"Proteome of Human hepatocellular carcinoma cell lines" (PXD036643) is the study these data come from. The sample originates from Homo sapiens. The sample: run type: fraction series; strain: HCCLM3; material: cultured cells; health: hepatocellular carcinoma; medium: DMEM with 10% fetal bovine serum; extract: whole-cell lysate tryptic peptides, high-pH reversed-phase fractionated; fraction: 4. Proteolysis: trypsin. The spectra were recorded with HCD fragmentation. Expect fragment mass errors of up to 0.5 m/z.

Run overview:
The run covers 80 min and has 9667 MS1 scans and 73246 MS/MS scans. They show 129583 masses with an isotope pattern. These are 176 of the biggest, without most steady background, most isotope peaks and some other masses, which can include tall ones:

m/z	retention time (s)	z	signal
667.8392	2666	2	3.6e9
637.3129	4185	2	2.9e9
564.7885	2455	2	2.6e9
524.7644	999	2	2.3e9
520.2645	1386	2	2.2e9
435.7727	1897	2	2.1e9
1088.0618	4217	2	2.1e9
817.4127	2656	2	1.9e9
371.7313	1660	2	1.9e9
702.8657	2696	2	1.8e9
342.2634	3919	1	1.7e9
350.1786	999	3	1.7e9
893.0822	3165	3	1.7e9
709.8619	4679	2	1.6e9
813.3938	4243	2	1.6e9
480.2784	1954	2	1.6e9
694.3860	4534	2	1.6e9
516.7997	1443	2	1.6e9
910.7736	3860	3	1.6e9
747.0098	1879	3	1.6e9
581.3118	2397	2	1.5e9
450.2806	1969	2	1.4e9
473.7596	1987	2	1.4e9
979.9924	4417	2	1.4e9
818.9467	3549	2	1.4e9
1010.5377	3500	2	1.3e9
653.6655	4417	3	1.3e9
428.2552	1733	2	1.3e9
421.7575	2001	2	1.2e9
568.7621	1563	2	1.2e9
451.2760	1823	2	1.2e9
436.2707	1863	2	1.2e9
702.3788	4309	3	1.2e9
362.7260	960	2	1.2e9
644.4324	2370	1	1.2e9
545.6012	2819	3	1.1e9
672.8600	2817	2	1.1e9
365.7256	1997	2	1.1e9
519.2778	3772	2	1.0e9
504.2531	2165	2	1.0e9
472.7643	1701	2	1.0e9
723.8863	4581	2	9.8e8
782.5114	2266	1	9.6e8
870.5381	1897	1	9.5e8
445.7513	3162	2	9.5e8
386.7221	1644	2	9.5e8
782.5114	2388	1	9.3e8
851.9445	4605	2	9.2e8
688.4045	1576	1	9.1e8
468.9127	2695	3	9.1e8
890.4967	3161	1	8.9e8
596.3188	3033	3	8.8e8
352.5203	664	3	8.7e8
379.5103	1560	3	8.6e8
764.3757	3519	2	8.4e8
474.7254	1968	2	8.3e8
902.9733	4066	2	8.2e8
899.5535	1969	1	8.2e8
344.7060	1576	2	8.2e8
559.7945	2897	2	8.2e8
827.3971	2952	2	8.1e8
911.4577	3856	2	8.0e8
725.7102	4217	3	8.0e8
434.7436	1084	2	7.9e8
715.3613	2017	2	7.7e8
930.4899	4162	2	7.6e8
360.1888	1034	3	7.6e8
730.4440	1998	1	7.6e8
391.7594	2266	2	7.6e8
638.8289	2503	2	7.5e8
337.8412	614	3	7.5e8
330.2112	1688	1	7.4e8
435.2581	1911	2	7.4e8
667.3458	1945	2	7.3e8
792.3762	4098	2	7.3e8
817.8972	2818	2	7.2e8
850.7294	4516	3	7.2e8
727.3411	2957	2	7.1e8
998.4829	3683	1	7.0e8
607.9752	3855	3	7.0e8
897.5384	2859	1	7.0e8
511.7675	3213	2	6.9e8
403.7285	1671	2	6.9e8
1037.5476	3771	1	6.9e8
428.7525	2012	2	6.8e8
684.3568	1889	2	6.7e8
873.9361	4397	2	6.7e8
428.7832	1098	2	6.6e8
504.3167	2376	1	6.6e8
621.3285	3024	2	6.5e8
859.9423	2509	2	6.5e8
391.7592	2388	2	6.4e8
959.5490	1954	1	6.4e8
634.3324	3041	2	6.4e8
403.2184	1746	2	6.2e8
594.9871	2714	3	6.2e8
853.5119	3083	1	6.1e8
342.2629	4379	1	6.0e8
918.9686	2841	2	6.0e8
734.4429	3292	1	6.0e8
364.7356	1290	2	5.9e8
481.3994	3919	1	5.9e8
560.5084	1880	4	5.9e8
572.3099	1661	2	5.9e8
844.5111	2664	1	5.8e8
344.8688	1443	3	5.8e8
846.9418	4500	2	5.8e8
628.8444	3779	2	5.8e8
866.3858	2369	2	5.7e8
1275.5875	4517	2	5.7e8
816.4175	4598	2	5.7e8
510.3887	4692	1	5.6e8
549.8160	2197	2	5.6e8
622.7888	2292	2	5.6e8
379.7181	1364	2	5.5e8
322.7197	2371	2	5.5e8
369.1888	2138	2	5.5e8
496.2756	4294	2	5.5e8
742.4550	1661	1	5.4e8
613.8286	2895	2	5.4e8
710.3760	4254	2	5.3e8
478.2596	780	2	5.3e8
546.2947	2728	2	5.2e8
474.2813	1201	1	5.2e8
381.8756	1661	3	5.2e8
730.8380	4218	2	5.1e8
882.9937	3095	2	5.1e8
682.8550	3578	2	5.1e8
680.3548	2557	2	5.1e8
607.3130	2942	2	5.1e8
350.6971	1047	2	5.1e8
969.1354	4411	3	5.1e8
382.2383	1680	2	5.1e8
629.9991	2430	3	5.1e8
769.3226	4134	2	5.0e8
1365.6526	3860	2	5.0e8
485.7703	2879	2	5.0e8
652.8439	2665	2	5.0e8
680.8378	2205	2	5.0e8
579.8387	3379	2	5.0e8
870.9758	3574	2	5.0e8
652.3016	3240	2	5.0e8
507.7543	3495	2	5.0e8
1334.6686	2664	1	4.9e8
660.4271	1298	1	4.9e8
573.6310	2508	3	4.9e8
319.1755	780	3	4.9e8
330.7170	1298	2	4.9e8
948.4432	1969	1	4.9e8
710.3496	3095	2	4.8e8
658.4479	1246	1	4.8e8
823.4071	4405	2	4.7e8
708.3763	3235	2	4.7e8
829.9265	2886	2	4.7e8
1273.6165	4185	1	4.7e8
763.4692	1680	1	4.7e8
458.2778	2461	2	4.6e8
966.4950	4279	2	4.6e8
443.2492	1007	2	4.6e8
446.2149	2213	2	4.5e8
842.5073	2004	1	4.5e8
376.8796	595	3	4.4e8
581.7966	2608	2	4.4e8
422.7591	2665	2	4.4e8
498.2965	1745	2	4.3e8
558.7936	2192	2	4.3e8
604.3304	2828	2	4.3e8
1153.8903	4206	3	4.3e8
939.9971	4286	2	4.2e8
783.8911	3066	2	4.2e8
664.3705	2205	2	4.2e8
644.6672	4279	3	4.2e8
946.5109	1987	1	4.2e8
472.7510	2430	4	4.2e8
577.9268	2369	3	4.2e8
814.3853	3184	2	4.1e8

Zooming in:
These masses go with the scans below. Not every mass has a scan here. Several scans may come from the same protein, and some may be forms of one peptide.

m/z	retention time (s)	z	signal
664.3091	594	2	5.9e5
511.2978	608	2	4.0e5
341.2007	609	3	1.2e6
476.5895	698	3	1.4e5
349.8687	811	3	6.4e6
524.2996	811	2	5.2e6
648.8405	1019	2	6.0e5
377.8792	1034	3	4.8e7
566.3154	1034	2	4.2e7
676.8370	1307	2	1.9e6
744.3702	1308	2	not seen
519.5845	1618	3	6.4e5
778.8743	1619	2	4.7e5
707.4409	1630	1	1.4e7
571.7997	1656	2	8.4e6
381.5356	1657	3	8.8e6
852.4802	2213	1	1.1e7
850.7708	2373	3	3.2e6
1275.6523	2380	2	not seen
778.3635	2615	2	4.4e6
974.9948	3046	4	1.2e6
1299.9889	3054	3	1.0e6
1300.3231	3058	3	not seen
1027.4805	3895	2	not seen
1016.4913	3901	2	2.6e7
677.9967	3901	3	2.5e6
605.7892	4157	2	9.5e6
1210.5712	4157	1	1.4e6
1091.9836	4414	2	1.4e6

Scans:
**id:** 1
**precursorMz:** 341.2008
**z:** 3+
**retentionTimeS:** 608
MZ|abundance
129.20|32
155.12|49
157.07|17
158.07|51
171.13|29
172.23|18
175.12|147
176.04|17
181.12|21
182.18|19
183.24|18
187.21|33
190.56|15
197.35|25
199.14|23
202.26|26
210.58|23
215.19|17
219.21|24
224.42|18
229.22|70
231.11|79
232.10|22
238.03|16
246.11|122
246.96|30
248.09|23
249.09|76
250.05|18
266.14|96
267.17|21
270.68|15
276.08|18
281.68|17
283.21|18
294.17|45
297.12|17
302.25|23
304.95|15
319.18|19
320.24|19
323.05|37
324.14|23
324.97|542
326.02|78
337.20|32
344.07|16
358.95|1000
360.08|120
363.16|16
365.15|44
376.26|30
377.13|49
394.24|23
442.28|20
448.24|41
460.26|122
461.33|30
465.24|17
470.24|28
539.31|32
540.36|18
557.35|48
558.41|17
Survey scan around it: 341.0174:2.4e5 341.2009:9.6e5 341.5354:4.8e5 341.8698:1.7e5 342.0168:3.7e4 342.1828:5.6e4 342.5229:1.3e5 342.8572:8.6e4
Peptide call: KHQAPTIAR
Chance of being right: 99%
Peaks accounted for: 158.07 (y_1-17), 175.12 (y_1), 246.11 (y_2), 249.09 (b_2-17), 266.14 (b_2), 377.13 (b_3-17), 394.24 (b_3), 460.26 (y_4), 461.33 (y_4 M+1), 557.35 (y_5), 558.41 (y_5 M+1)

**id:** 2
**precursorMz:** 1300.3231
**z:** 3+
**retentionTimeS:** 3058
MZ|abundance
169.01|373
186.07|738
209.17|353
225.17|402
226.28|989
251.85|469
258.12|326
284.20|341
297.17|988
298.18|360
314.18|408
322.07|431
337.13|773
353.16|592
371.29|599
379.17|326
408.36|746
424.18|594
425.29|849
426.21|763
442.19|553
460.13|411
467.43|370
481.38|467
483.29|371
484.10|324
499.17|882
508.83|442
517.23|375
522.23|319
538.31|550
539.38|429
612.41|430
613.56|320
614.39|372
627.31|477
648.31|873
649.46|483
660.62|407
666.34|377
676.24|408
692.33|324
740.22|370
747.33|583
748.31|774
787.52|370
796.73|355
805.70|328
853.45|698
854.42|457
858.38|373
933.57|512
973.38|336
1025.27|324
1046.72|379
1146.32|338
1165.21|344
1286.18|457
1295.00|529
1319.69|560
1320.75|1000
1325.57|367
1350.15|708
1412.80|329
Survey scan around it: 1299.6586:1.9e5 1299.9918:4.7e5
Peptide call: GQDSEQPQAQLQPEAQLHAPAQPQPQLQLQLQSHK at M+2
Chance of being right: 40%
Also possible: GQDSEQPQAQLQPEAQLHAPAQPQ(deam)PQLQLQLQSHK at M+1 - 15%; GQDSEQPQAQLQPEAQ(deam)LHAPAQPQPQLQLQLQSHK at M+1 - 10%; GQDSEQPQAQLQPEAQLHAPAQPQPQ(deam)LQLQLQSHK at M+1 - 10%
The 1 Da shift has two readings: isotope or deamidation.
Peaks accounted for under the best match: 186.07 (b_2), 284.20 (y_2), 371.29 (y_3), 499.17 (y_4), 517.23 (b_5), 612.41 (y_5), 853.45 (y_7), 854.42 (y_7 M+1), 1025.27 (y_18^2+), 1319.69 (y_11)

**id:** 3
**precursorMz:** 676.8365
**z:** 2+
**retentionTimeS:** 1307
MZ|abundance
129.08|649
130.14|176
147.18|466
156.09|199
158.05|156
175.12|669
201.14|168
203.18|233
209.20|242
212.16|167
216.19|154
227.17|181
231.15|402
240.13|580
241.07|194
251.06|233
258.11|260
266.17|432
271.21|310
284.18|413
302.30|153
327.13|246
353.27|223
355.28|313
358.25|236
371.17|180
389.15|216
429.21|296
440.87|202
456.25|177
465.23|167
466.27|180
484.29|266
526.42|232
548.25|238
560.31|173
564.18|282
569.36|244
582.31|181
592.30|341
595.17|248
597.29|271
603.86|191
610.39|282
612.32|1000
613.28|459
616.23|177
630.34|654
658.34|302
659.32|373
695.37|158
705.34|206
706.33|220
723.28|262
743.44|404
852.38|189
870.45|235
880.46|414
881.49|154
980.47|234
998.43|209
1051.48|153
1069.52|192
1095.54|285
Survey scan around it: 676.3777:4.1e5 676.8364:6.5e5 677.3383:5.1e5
Peptide call: EQSQHLFQAHK
Chance of being right: 99%
Peaks accounted for: 129.08 (y_1-18), 147.18 (y_1), 240.13 (b_2-18), 258.11 (b_2), 266.17 (y_2-18), 284.18 (y_2), 327.13 (b_3-18), 355.28 (y_3), 440.87 (y_7^2+), 456.25 (b_4-17), 465.23 (y_4-18), 466.27 (y_4-17), 548.25 (y_9^2+), 582.31 (a_5), 592.30 (b_5-18), 610.39 (b_5), 612.32 (y_10^2+), 630.34 (y_5), 695.37 (a_6), 705.34 (b_6-18), 706.33 (b_6-17), 723.28 (b_6), 743.44 (y_6), 852.38 (b_7-18), 870.45 (b_7), 880.46 (y_7), 881.49 (y_7 M+1), 980.47 (b_8-18), 998.43 (b_8), 1051.48 (b_9-18), 1069.52 (b_9), 1095.54 (y_9)

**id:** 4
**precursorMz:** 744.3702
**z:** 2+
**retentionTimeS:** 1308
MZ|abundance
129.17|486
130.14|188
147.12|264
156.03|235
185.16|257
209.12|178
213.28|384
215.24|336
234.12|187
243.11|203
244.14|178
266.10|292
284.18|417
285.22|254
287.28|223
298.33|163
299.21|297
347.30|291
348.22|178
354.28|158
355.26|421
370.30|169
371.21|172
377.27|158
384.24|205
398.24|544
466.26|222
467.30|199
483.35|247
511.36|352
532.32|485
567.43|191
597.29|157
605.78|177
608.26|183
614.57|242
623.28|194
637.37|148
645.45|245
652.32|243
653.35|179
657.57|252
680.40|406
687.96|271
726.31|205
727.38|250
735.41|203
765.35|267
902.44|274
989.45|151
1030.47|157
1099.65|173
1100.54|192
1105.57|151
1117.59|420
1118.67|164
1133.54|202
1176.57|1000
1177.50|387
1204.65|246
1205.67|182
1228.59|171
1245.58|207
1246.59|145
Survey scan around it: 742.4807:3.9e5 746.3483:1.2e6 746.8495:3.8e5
Peptide call: none found

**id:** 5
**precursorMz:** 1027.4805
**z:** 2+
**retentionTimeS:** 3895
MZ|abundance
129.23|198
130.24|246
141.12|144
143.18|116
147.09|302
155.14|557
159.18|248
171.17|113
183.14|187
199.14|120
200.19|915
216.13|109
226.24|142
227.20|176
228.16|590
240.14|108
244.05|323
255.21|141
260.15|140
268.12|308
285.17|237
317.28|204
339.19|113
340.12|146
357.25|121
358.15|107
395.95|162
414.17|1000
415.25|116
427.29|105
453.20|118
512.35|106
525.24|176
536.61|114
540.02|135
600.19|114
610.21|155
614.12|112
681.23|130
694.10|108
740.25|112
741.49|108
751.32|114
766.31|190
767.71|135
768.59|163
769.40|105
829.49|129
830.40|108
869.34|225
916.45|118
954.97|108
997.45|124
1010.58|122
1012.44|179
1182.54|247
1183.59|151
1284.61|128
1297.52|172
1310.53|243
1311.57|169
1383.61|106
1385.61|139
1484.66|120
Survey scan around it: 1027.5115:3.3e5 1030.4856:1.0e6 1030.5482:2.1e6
Peptide call: NIGWGTDQGIGGFGEEPGIK plus a sodium ion in place of a proton (+21.982 Da), site not determined
Chance of being right: 90%
Peaks accounted for: 147.09 (y_1), 159.18 (imm(W)), 200.19 (a_2), 228.16 (b_2), 260.15 (y_2), 268.12 (b_3-17), 285.17 (b_3), 317.28 (y_3), 414.17 (y_4), 415.25 (y_4 M+1), 453.20 (b_4-18), 525.24 (y_5-18), 751.32 (y_7), 1012.44 (y_10), 1182.54 (y_12), 1183.59 (y_12 M+1), 1310.53 (y_13), 1311.57 (y_13 M+1)

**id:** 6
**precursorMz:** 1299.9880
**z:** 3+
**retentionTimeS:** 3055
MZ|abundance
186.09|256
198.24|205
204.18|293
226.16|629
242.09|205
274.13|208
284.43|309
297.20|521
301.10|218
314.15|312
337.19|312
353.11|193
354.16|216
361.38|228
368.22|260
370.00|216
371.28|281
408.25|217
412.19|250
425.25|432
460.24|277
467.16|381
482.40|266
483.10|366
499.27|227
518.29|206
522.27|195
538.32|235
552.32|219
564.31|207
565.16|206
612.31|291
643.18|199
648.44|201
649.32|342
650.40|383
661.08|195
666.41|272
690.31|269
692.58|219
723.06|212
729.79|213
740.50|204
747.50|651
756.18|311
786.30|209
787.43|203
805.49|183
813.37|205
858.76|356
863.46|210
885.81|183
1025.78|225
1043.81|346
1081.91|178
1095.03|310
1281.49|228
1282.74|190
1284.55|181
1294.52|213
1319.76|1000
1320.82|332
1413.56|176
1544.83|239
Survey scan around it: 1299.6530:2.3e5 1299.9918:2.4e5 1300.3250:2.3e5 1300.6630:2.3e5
Peptide call: GQDSEQPQAQLQPEAQLHAPAQPQPQLQLQLQSHK at M+1
Chance of being right: 45%
Also possible: GQDSEQPQAQLQPEAQLHAPAQ(deam)PQPQLQLQLQSHK - 5%
Peaks accounted for under the best match: 186.09 (b_2), 284.43 (y_2), 301.10 (b_3), 354.16 (y_3-17), 371.28 (y_3), 499.27 (y_4 or b_5-18), 612.31 (y_5), 740.50 (y_6), 863.46 (y_23^3+), 1081.91 (y_19^2+), 1095.03 (y_9), 1294.52 (y_23^2+), 1319.76 (y_11), 1320.82 (y_11 M+1), 1544.83 (y_13)

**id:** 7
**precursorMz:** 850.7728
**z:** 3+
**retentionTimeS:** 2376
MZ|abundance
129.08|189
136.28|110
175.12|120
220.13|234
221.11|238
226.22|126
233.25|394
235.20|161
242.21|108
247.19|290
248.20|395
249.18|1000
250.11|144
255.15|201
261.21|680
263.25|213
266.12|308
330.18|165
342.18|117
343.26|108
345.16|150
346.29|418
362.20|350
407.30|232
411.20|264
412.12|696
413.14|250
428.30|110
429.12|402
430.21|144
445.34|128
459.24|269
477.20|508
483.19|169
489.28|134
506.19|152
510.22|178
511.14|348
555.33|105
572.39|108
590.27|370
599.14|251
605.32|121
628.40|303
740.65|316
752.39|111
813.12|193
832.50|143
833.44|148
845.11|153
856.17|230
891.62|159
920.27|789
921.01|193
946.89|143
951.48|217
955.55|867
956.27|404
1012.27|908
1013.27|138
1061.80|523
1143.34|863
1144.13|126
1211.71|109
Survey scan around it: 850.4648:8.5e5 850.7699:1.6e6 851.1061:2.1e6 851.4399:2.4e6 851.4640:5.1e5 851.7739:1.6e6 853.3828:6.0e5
Peptide call: QHYVLAGASGSPGEEVAIRPSTAPR
Chance of being right: 99%
Peaks accounted for: 175.12 (y_1), 248.20 (b_2-18), 255.15 (y_2-17), 266.12 (b_2), 411.20 (b_3-18), 429.12 (b_3), 430.21 (b_3 M+1), 510.22 (b_4-18), 628.40 (y_6), 740.65 (y_14^2+), 752.39 (b_7-17), 845.11 (parent-18^3+), 856.17 (y_17^2+), 891.62 (y_18^2+), 920.27 (y_19^2+), 951.48 (y_9-17), 955.55 (y_20^2+), 1012.27 (y_21^2+), 1061.80 (y_22^2+), 1143.34 (y_23^2+), 1211.71 (y_24^2+)

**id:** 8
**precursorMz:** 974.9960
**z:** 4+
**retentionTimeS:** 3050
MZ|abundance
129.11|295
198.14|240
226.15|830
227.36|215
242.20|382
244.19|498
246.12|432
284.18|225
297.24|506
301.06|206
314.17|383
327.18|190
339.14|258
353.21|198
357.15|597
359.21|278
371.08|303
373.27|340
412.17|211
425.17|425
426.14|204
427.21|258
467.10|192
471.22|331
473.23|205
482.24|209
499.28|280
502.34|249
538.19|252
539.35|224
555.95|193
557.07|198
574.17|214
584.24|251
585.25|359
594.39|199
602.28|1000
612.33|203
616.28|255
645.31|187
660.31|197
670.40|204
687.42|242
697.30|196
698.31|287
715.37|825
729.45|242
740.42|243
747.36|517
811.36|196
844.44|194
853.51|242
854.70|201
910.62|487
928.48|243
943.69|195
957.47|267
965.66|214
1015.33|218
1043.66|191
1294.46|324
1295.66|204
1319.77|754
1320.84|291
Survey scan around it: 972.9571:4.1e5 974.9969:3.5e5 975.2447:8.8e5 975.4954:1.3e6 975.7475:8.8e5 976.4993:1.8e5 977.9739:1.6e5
Peptide call: GQDSEQPQAQLQPEAQLHAPAQPQPQLQLQLQSHK
Chance of being right: 90%
Peaks accounted for: 129.11 (y_1-18), 284.18 (y_2), 301.06 (b_3), 353.21 (y_3-18), 371.08 (y_3), 427.21 (y_7^2+), 482.24 (y_4-17), 499.28 (y_4), 594.39 (y_5-18), 612.33 (y_5), 645.31 (b_6), 740.42 (y_6), 853.51 (y_7), 943.69 (y_25^3+), 1294.46 (y_23^2+), 1319.77 (y_11), 1320.84 (y_11 M+1)

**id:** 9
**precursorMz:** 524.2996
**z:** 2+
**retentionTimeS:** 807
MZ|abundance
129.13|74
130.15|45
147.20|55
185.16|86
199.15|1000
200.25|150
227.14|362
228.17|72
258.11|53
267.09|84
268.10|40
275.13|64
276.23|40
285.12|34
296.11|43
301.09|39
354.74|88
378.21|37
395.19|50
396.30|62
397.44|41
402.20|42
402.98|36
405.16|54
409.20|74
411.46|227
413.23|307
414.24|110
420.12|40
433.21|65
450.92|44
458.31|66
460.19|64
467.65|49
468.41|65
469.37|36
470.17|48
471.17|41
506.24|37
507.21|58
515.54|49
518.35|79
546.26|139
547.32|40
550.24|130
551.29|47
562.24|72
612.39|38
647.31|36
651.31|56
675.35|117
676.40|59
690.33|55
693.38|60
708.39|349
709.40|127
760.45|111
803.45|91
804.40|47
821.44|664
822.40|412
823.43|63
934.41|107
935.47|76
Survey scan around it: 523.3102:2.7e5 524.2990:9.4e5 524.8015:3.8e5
Peptide call: IILGTHHEK
Chance of being right: 99%
Peaks accounted for: 129.13 (y_1-18), 147.20 (y_1), 199.15 (a_2), 227.14 (b_2), 258.11 (y_2-18), 354.74 (y_6^2+), 395.19 (y_3-18), 411.46 (y_7^2+), 413.23 (y_3), 414.24 (y_3 M+1), 550.24 (y_4), 551.29 (y_4 M+1), 651.31 (y_5), 690.33 (y_6-18), 708.39 (y_6), 709.40 (y_6 M+1), 803.45 (y_7-18), 821.44 (y_7), 822.40 (y_7 M+1), 934.41 (y_8), 935.47 (y_8 M+1)

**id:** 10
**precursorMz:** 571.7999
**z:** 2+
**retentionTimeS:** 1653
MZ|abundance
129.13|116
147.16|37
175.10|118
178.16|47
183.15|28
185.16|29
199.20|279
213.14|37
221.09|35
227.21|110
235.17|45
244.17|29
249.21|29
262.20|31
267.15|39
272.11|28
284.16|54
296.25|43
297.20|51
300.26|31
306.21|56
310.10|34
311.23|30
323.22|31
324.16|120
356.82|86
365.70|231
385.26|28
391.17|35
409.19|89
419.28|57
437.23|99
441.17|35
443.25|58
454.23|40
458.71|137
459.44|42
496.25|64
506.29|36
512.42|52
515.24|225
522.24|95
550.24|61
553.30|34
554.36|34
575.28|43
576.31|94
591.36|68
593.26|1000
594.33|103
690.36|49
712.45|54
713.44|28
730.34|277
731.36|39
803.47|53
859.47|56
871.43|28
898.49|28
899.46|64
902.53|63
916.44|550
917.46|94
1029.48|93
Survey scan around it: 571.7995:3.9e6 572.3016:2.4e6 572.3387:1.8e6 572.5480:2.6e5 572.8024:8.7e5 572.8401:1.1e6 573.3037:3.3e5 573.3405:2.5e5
Peptide call: ILGEHPSSFR
Chance of being right: 99%
Peaks accounted for: 175.10 (y_1), 199.20 (a_2), 227.21 (b_2), 284.16 (b_3), 297.20 (y_5^2+), 324.16 (b_6^2+), 356.82 (y_6-18^2+), 365.70 (y_6^2+), 385.26 (a_4), 391.17 (y_3-18), 409.19 (y_3), 458.71 (y_8^2+), 496.25 (y_4), 515.24 (y_9^2+), 522.24 (a_5), 550.24 (b_5), 575.28 (y_5-18), 576.31 (y_5-17), 593.26 (y_5), 594.33 (y_5 M+1), 730.34 (y_6), 731.36 (y_6 M+1), 803.47 (b_8-18), 859.47 (y_7), 898.49 (y_8-18), 899.46 (y_8-17), 916.44 (y_8), 917.46 (y_8 M+1), 1029.48 (y_9)

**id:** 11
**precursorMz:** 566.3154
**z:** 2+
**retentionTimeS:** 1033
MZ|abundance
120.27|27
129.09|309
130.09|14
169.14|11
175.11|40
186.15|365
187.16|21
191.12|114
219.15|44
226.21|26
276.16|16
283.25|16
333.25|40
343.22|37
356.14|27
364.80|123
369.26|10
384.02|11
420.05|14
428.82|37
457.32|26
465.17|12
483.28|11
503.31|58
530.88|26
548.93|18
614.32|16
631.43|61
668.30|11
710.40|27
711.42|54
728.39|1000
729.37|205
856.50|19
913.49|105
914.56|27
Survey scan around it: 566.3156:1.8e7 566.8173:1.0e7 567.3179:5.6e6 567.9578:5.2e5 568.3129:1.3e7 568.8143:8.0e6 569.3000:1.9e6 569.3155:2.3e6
Peptide call: AFGKPQGTVAR
Chance of being right: 99%
Peaks accounted for: 120.27 (imm(F)), 175.11 (y_1), 191.12 (a_2), 219.15 (b_2), 276.16 (b_3), 364.80 (y_7^2+), 428.82 (y_8^2+), 457.32 (y_9^2+), 483.28 (b_5-18), 503.31 (y_5), 530.88 (y_10^2+), 631.43 (y_6), 710.40 (y_7-18), 711.42 (y_7-17), 728.39 (y_7), 729.37 (y_7 M+1), 913.49 (y_9), 914.56 (y_9 M+1)

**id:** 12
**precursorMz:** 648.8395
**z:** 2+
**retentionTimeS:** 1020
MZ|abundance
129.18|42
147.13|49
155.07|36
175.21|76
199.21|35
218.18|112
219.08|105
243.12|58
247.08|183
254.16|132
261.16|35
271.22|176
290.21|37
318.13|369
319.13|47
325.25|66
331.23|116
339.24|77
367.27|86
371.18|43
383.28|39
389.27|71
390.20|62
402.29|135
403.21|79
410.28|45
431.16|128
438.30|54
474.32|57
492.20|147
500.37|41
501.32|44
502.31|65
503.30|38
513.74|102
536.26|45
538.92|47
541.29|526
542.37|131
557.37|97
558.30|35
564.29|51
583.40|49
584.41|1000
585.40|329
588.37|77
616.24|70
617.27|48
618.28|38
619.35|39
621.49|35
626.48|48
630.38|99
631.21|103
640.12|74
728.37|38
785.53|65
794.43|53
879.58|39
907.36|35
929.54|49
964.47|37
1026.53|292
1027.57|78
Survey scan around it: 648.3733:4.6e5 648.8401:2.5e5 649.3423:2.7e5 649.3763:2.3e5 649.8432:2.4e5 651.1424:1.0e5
Peptide call: GGRPGSGPQLGTGR
Chance of being right: 99%
Peaks accounted for: 175.21 (y_1), 243.12 (a_3), 254.16 (b_3-17), 271.22 (b_3), 513.74 (y_11^2+), 541.29 (a_7), 631.21 (y_6), 728.37 (y_7), 785.53 (y_8), 794.43 (b_9), 907.36 (b_10), 929.54 (y_10), 964.47 (b_11), 1026.53 (y_11), 1027.57 (y_11 M+1)

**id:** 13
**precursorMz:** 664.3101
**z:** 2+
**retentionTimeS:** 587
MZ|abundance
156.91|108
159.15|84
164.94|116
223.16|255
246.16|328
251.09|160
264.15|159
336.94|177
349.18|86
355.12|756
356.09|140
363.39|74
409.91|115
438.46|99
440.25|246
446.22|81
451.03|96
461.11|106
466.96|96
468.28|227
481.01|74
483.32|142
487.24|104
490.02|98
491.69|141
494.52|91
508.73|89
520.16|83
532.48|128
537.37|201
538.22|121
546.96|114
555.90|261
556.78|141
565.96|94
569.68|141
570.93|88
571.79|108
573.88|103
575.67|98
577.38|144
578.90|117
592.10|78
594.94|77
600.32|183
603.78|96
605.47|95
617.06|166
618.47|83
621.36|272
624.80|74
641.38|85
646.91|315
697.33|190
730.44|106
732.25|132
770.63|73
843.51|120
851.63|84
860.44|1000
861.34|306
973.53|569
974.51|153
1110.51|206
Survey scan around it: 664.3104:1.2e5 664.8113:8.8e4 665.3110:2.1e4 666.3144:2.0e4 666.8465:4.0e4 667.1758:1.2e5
Peptide call: GC(cam)HIYC(cam)HRPK
Chance of being right: 99%
Peaks accounted for: 349.18 (y_5^2+), 355.12 (b_3), 356.09 (b_3 M+1), 440.25 (a_4), 468.28 (b_4), 487.24 (y_7^2+), 537.37 (y_4), 555.90 (y_8^2+), 697.33 (y_5), 860.44 (y_6), 861.34 (y_6 M+1), 973.53 (y_7), 974.51 (y_7 M+1), 1110.51 (y_8)

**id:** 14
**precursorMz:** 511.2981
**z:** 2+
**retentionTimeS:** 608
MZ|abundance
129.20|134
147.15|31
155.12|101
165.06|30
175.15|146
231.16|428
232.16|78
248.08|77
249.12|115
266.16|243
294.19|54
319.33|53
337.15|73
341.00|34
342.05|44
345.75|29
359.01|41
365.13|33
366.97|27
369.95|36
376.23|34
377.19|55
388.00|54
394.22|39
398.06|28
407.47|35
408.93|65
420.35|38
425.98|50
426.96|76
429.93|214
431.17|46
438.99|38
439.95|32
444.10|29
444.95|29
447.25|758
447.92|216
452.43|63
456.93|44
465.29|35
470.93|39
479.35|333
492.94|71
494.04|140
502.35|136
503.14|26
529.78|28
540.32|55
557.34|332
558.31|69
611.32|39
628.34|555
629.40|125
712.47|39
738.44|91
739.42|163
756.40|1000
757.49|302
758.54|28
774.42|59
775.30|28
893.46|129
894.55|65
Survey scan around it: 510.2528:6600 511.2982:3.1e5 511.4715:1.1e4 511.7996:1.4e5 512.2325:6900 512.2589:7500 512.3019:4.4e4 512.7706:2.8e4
The same neutral mass as scan 1, in a different charge state and at about the same time. The peaks in common include scan 1's b_2, b_3, y_1 and y_5.
Peptide call: KHQAPTIAR
Chance of being right: 99%
Peaks accounted for: 175.15 (y_1), 248.08 (b_2-18), 249.12 (b_2-17), 266.16 (b_2), 376.23 (b_3-18), 377.19 (b_3-17), 394.22 (b_3), 447.25 (y_8^2+ or b_4-18), 465.29 (b_4), 502.35 (parent-18^2+), 540.32 (y_5-17), 557.34 (y_5), 558.31 (y_5 M+1), 611.32 (y_6-17), 628.34 (y_6), 629.40 (y_6 M+1), 738.44 (y_7-18), 739.42 (y_7-17), 756.40 (y_7), 757.49 (y_7 M+1), 893.46 (y_8), 894.55 (y_8 M+1)

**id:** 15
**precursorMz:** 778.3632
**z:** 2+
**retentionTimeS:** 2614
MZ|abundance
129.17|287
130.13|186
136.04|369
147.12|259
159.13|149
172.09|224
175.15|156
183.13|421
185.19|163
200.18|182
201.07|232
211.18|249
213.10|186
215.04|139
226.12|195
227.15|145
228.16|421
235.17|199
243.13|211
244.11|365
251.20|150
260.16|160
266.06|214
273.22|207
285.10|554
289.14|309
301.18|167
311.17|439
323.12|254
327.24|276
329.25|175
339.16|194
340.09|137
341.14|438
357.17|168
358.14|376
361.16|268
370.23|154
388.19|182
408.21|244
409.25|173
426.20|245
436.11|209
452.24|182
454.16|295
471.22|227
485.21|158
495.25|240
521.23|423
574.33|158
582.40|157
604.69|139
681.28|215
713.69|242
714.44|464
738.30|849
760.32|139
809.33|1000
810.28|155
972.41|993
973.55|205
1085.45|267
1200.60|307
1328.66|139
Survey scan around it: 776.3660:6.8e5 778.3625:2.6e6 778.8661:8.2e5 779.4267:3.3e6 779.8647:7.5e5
Peptide call: LNGADIYAGC(cam)C(cam)TLK
Chance of being right: 99%
Peaks accounted for: 129.17 (y_1-18), 136.04 (imm(Y)), 147.12 (y_1), 200.18 (a_2), 211.18 (b_2-17), 228.16 (b_2), 243.13 (y_2-17), 260.16 (y_2), 285.10 (b_3), 339.16 (b_4-17), 361.16 (y_3), 454.16 (b_5-17), 471.22 (b_5), 521.23 (y_4), 681.28 (y_5), 738.30 (y_6), 809.33 (y_7), 810.28 (y_7 M+1), 972.41 (y_8), 973.55 (y_8 M+1), 1085.45 (y_9), 1200.60 (y_10), 1328.66 (y_12)

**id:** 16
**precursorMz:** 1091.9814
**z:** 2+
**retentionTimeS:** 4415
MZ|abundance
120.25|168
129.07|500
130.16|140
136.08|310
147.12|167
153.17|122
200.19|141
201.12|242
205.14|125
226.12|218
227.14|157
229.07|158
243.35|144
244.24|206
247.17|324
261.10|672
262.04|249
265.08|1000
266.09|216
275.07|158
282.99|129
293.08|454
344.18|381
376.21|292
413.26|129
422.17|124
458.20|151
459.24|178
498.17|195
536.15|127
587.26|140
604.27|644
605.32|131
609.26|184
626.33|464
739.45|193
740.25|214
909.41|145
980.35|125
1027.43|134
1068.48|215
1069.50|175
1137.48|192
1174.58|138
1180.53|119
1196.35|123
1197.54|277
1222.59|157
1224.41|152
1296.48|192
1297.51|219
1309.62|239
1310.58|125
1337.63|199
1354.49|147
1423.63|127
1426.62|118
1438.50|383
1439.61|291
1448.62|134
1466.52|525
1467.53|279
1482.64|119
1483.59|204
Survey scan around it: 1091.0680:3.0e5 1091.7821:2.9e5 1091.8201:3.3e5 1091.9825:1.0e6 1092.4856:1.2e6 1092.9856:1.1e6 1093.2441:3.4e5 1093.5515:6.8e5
Peptide call: EYFGGFGEVESIELPMDNK with a sodium ion in place of a proton (+21.982 Da) (unlocalised)
Chance of being right: 90%
Peaks accounted for: 129.07 (y_1-18), 136.08 (imm(Y)), 147.12 (y_1), 261.10 (y_2), 265.08 (a_2), 275.07 (b_2-18), 293.08 (b_2), 376.21 (y_3), 422.17 (b_3-18), 536.15 (b_5-18), 587.26 (y_5-17), 604.27 (y_5), 605.32 (y_5 M+1), 740.25 (b_7-18), 1027.43 (y_18^2+), 1137.48 (b_10), 1180.53 (y_10-17), 1197.54 (y_10), 1224.41 (b_11), 1296.48 (y_11), 1337.63 (b_12), 1448.62 (b_13-18), 1466.52 (b_13), 1467.53 (b_13 M+1), 1482.64 (y_13)

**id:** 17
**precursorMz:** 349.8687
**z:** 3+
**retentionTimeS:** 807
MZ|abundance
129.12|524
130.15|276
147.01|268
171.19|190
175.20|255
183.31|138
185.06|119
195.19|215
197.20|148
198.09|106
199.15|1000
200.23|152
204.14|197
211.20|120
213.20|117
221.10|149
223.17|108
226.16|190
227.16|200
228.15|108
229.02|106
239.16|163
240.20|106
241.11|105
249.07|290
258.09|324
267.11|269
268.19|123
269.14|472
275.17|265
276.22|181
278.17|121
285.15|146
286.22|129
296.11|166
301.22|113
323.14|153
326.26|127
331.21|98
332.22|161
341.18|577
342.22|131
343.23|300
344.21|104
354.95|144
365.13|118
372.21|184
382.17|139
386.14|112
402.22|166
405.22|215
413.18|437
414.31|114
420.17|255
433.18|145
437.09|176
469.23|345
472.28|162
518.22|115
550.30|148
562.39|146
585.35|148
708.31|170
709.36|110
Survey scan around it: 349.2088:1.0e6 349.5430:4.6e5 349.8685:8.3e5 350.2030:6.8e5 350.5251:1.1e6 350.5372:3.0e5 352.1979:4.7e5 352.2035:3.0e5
The same neutral mass as scan 9, at another charge and at about the same time. Recurring here: scan 9's b_2, y_1, y_3, y_4, y_6 and y_6^2+.
Peptide call: IILGTHHEK
Chance of being right: 99%
Peaks accounted for: 129.12 (y_1-18), 147.01 (y_1), 199.15 (a_2 or b_4^2+), 227.16 (b_2), 258.09 (b_7^3+ or y_2-18), 326.26 (y_5^2+), 354.95 (y_6^2+), 413.18 (y_3), 414.31 (y_3 M+1), 550.30 (y_4), 708.31 (y_6)

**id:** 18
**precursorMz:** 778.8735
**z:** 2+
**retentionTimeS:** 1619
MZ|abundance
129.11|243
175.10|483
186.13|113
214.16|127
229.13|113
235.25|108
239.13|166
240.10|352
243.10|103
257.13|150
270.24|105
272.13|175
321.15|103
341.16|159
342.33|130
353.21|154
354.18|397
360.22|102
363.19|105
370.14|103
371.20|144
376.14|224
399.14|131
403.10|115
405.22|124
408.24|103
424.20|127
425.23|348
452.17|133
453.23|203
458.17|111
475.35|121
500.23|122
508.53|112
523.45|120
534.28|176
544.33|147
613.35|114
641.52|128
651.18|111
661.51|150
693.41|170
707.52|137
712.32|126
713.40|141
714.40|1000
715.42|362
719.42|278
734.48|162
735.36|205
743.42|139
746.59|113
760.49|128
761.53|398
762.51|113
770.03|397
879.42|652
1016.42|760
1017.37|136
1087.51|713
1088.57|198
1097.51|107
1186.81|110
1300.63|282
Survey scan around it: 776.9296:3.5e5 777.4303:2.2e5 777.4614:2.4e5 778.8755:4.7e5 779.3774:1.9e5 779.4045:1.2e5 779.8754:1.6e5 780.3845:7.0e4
Peptide call: QQNVAHC(cam)MLVSNR
Chance of being right: 99%
Peaks accounted for: 175.10 (y_1), 229.13 (a_2), 239.13 (b_2-18), 240.10 (b_2-17), 257.13 (b_2), 272.13 (y_2-17), 353.21 (b_3-18), 354.18 (b_3-17), 360.22 (y_6^2+), 371.20 (b_3), 376.14 (y_3), 452.17 (b_4-18), 453.23 (b_4-17), 475.35 (y_4), 544.33 (y_9^2+), 719.42 (y_6), 770.03 (parent-18^2+), 879.42 (y_7), 1016.42 (y_8), 1017.37 (y_8 M+1), 1087.51 (y_9), 1088.57 (y_9 M+1), 1300.63 (y_11)

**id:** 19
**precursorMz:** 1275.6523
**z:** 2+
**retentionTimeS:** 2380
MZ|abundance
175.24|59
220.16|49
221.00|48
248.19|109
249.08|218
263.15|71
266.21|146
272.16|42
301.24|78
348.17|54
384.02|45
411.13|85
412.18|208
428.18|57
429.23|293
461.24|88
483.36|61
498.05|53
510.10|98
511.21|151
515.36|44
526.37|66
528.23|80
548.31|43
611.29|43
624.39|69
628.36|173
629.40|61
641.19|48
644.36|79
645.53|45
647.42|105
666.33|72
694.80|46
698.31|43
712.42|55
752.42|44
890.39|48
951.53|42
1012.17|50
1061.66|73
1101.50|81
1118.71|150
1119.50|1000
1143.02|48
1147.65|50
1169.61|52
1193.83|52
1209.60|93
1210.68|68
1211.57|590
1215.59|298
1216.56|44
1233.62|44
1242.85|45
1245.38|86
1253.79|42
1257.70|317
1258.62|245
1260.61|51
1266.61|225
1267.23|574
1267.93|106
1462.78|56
The same neutral mass as scan 7, in a different charge state and at about the same time. Recurring here: scan 7's b_2, b_3, y_1, y_6, y_21^2+, y_22^2+, y_23^2+ and y_24^2+.
Peptide call: QHYVLAGASGSPGEEVAIRPSTAPR
Chance of being right: 90%
Peaks accounted for: 175.24 (y_1), 248.19 (b_2-18), 249.08 (b_2-17), 266.21 (b_2), 272.16 (y_2), 411.13 (b_3-18), 412.18 (b_3-17), 429.23 (b_3), 510.10 (b_4-18), 511.21 (b_4-17), 528.23 (b_4), 611.29 (y_6-17), 624.39 (b_5-17), 628.36 (y_6), 629.40 (y_6 M+1), 641.19 (b_5), 712.42 (b_6), 752.42 (b_7-17), 951.53 (y_9-17), 1012.17 (y_21^2+), 1061.66 (y_22^2+), 1143.02 (y_23^2+), 1211.57 (y_24^2+), 1266.61 (parent-18^2+), 1462.78 (y_14-17)

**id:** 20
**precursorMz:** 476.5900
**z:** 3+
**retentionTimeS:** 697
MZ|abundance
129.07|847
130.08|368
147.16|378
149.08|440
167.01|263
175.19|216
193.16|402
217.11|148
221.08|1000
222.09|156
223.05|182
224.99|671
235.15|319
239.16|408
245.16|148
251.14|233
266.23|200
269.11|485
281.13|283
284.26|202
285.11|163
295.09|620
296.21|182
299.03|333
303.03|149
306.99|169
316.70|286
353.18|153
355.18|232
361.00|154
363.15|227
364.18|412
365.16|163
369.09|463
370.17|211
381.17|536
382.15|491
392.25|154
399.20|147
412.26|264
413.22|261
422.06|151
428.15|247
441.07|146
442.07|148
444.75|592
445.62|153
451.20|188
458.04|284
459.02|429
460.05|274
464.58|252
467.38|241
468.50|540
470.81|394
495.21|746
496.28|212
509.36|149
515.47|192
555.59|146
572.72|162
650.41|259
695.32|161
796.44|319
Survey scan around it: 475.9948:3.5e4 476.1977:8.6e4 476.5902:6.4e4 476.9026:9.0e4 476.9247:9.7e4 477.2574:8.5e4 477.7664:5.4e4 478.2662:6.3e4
Peptide call: HMLLHTGEKPHK
Chance of being right: 99%
Peaks accounted for: 129.07 (y_1-18), 147.16 (y_1), 266.23 (y_2-18 or y_7^3+), 269.11 (b_2), 284.26 (y_2), 316.70 (b_5^2+), 363.15 (y_3-18), 364.18 (b_3-18 or y_3-17), 381.17 (y_3), 399.20 (y_7^2+), 451.20 (b_8-18^2+), 467.38 (y_8^2+), 470.81 (parent-18^3+), 495.21 (b_4), 496.28 (b_4 M+1), 509.36 (y_4), 572.72 (b_10^2+), 695.32 (y_6), 796.44 (y_7)

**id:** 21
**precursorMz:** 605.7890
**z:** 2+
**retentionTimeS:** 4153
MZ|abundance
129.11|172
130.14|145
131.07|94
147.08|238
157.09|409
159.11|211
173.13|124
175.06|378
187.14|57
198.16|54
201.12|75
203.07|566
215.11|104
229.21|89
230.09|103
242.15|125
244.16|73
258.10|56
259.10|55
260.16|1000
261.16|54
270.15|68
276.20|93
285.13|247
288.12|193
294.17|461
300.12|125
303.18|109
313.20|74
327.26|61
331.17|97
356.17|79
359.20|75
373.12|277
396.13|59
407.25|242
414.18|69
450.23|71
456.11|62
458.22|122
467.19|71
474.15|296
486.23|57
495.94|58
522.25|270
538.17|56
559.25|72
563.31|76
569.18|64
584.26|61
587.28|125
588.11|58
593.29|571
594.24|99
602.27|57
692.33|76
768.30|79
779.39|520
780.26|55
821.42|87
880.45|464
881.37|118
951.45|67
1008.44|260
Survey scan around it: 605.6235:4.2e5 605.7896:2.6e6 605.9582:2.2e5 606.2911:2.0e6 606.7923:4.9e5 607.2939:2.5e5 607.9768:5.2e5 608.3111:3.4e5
Peptide call: SDGATWADIFK
Chance of being right: 99%
Peaks accounted for: 129.11 (y_1-18), 147.08 (y_1), 159.11 (imm(W)), 175.06 (a_2), 203.07 (b_2), 242.15 (b_3-18), 260.16 (b_3), 276.20 (y_2-18), 288.12 (y_5-18^2+), 294.17 (y_2), 303.18 (a_4), 313.20 (b_4-18), 331.17 (b_4), 407.25 (y_3), 414.18 (b_5-18), 522.25 (y_4), 593.29 (y_5), 594.24 (y_5 M+1), 779.39 (y_6), 780.26 (y_6 M+1), 880.45 (y_7), 881.37 (y_7 M+1), 951.45 (y_8), 1008.44 (y_9)

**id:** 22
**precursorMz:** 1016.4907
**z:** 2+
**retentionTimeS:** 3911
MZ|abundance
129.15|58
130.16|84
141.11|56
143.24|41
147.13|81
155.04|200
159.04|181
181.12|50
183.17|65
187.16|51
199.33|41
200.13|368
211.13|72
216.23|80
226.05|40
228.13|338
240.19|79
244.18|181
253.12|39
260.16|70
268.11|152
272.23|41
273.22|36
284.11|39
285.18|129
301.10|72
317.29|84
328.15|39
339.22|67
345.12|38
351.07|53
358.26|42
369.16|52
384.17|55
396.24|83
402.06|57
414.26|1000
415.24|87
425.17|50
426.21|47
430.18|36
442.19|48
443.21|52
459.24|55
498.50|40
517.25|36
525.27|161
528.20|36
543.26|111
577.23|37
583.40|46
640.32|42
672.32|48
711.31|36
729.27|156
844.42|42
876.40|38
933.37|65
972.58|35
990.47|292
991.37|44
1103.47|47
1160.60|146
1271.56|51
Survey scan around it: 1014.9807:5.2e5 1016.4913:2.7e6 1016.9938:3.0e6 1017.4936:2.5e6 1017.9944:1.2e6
Compared with scan 5, the neutral mass is about 21.98 Da lighter. Shared peaks include that scan's b_2, b_3, y_1, y_2, y_3 and y_4. Shifted by that mass: that scan's y_7 to 729.27, y_10 to 990.47, y_12 to 1160.60.
Peptide call: NIGWGTDQGIGGFGEEPGIK
Chance of being right: 99%
Peaks accounted for: 129.15 (y_1-18), 130.16 (y_1-17), 147.13 (y_1), 159.04 (imm(W)), 200.13 (a_2), 211.13 (b_2-17), 228.13 (b_2), 260.16 (y_2), 268.11 (b_3-17), 285.18 (b_3), 317.29 (y_3), 396.24 (y_4-18), 414.26 (y_4), 415.24 (y_4 M+1), 443.21 (a_4), 525.27 (y_5-18), 528.20 (b_5), 543.26 (y_5), 672.32 (y_6), 711.31 (y_7-18), 729.27 (y_7), 844.42 (a_8), 876.40 (y_8), 933.37 (y_9), 990.47 (y_10), 991.37 (y_10 M+1), 1103.47 (y_11), 1160.60 (y_12), 1271.56 (y_13-17)

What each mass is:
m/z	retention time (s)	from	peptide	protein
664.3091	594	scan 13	GC(cam)HIYC(cam)HRPK	BAZ2A
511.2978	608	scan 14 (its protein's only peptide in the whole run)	KHQAPTIAR	DOLK (rests on one peptide)
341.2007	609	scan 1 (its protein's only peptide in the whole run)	KHQAPTIAR	DOLK (rests on one peptide)
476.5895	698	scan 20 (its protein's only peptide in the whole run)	HMLLHTGEKPHK	ZNF142 (rests on one peptide)
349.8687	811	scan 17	IILGTHHEK	HIP1R
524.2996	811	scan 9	IILGTHHEK	HIP1R
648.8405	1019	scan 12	GGRPGSGPQLGTGR	GIPC1
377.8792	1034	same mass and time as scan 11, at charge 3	AFGKPQGTVAR	RPL10 (or a close relative)
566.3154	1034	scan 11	AFGKPQGTVAR	RPL10 (or a close relative)
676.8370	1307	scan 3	EQSQHLFQAHK	ARFIP1
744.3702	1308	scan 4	unknown	-
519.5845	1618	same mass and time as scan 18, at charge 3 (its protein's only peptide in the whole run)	QQNVAHC(cam)MLVSNR	ZBED1 (rests on one peptide)
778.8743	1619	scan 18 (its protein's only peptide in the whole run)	QQNVAHC(cam)MLVSNR	ZBED1 (rests on one peptide)
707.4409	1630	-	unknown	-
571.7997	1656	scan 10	ILGEHPSSFR	HNRNPLL
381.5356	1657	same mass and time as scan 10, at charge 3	ILGEHPSSFR	HNRNPLL
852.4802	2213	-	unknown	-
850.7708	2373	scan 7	QHYVLAGASGSPGEEVAIRPSTAPR	HIP1R
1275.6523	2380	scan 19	QHYVLAGASGSPGEEVAIRPSTAPR	HIP1R
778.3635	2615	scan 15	LNGADIYAGC(cam)C(cam)TLK	HNRNPLL
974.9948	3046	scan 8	GQDSEQPQAQLQPEAQLHAPAQPQPQLQLQLQSHK	BAZ2A
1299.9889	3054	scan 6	GQDSEQPQAQLQPEAQLHAPAQPQPQLQLQLQSHK at M+1 (only a guess)	BAZ2A, if the peptide is right
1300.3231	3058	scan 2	GQDSEQPQAQLQPEAQLHAPAQPQPQLQLQLQSHK at M+2 (only a guess)	BAZ2A, if the peptide is right
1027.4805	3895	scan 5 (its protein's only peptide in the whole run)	NIGWGTDQGIGGFGEEPGIK plus a sodium ion in place of a proton (+21.982 Da), site not determined	IER3IP1 (rests on one peptide)
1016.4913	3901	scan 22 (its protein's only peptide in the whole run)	NIGWGTDQGIGGFGEEPGIK	IER3IP1 (rests on one peptide)
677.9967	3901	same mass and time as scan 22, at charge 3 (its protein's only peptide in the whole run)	NIGWGTDQGIGGFGEEPGIK	IER3IP1 (rests on one peptide)
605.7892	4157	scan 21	SDGATWADIFK	PLBD2
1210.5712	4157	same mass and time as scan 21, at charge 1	SDGATWADIFK	PLBD2
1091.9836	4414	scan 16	EYFGGFGEVESIELPMDNK + a sodium ion in place of a proton (+21.982 Da) (site open)	HNRNPD

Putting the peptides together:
- Scans 7, 9, 17 and 19: 2 peptides of Huntingtin-interacting protein 1-related protein (HIP1R, O75146). These scans cover residues 54-62 and 1007-1031 of its 1068 residues.
- Scans 8 and 13: 2 peptides of Bromodomain adjacent to zinc finger domain protein 2A (BAZ2A, Q9UIF9). These scans cover residues 1211-1245 and 1700-1709 of its 1905 residues. Scans 2 and 6 may belong here too.
- Scans 10 and 15: 2 peptides of Heterogeneous nuclear ribonucleoprotein L-like (HNRNPLL, Q8WVV9). These scans cover residues 225-238 and 278-287 of its 542 residues.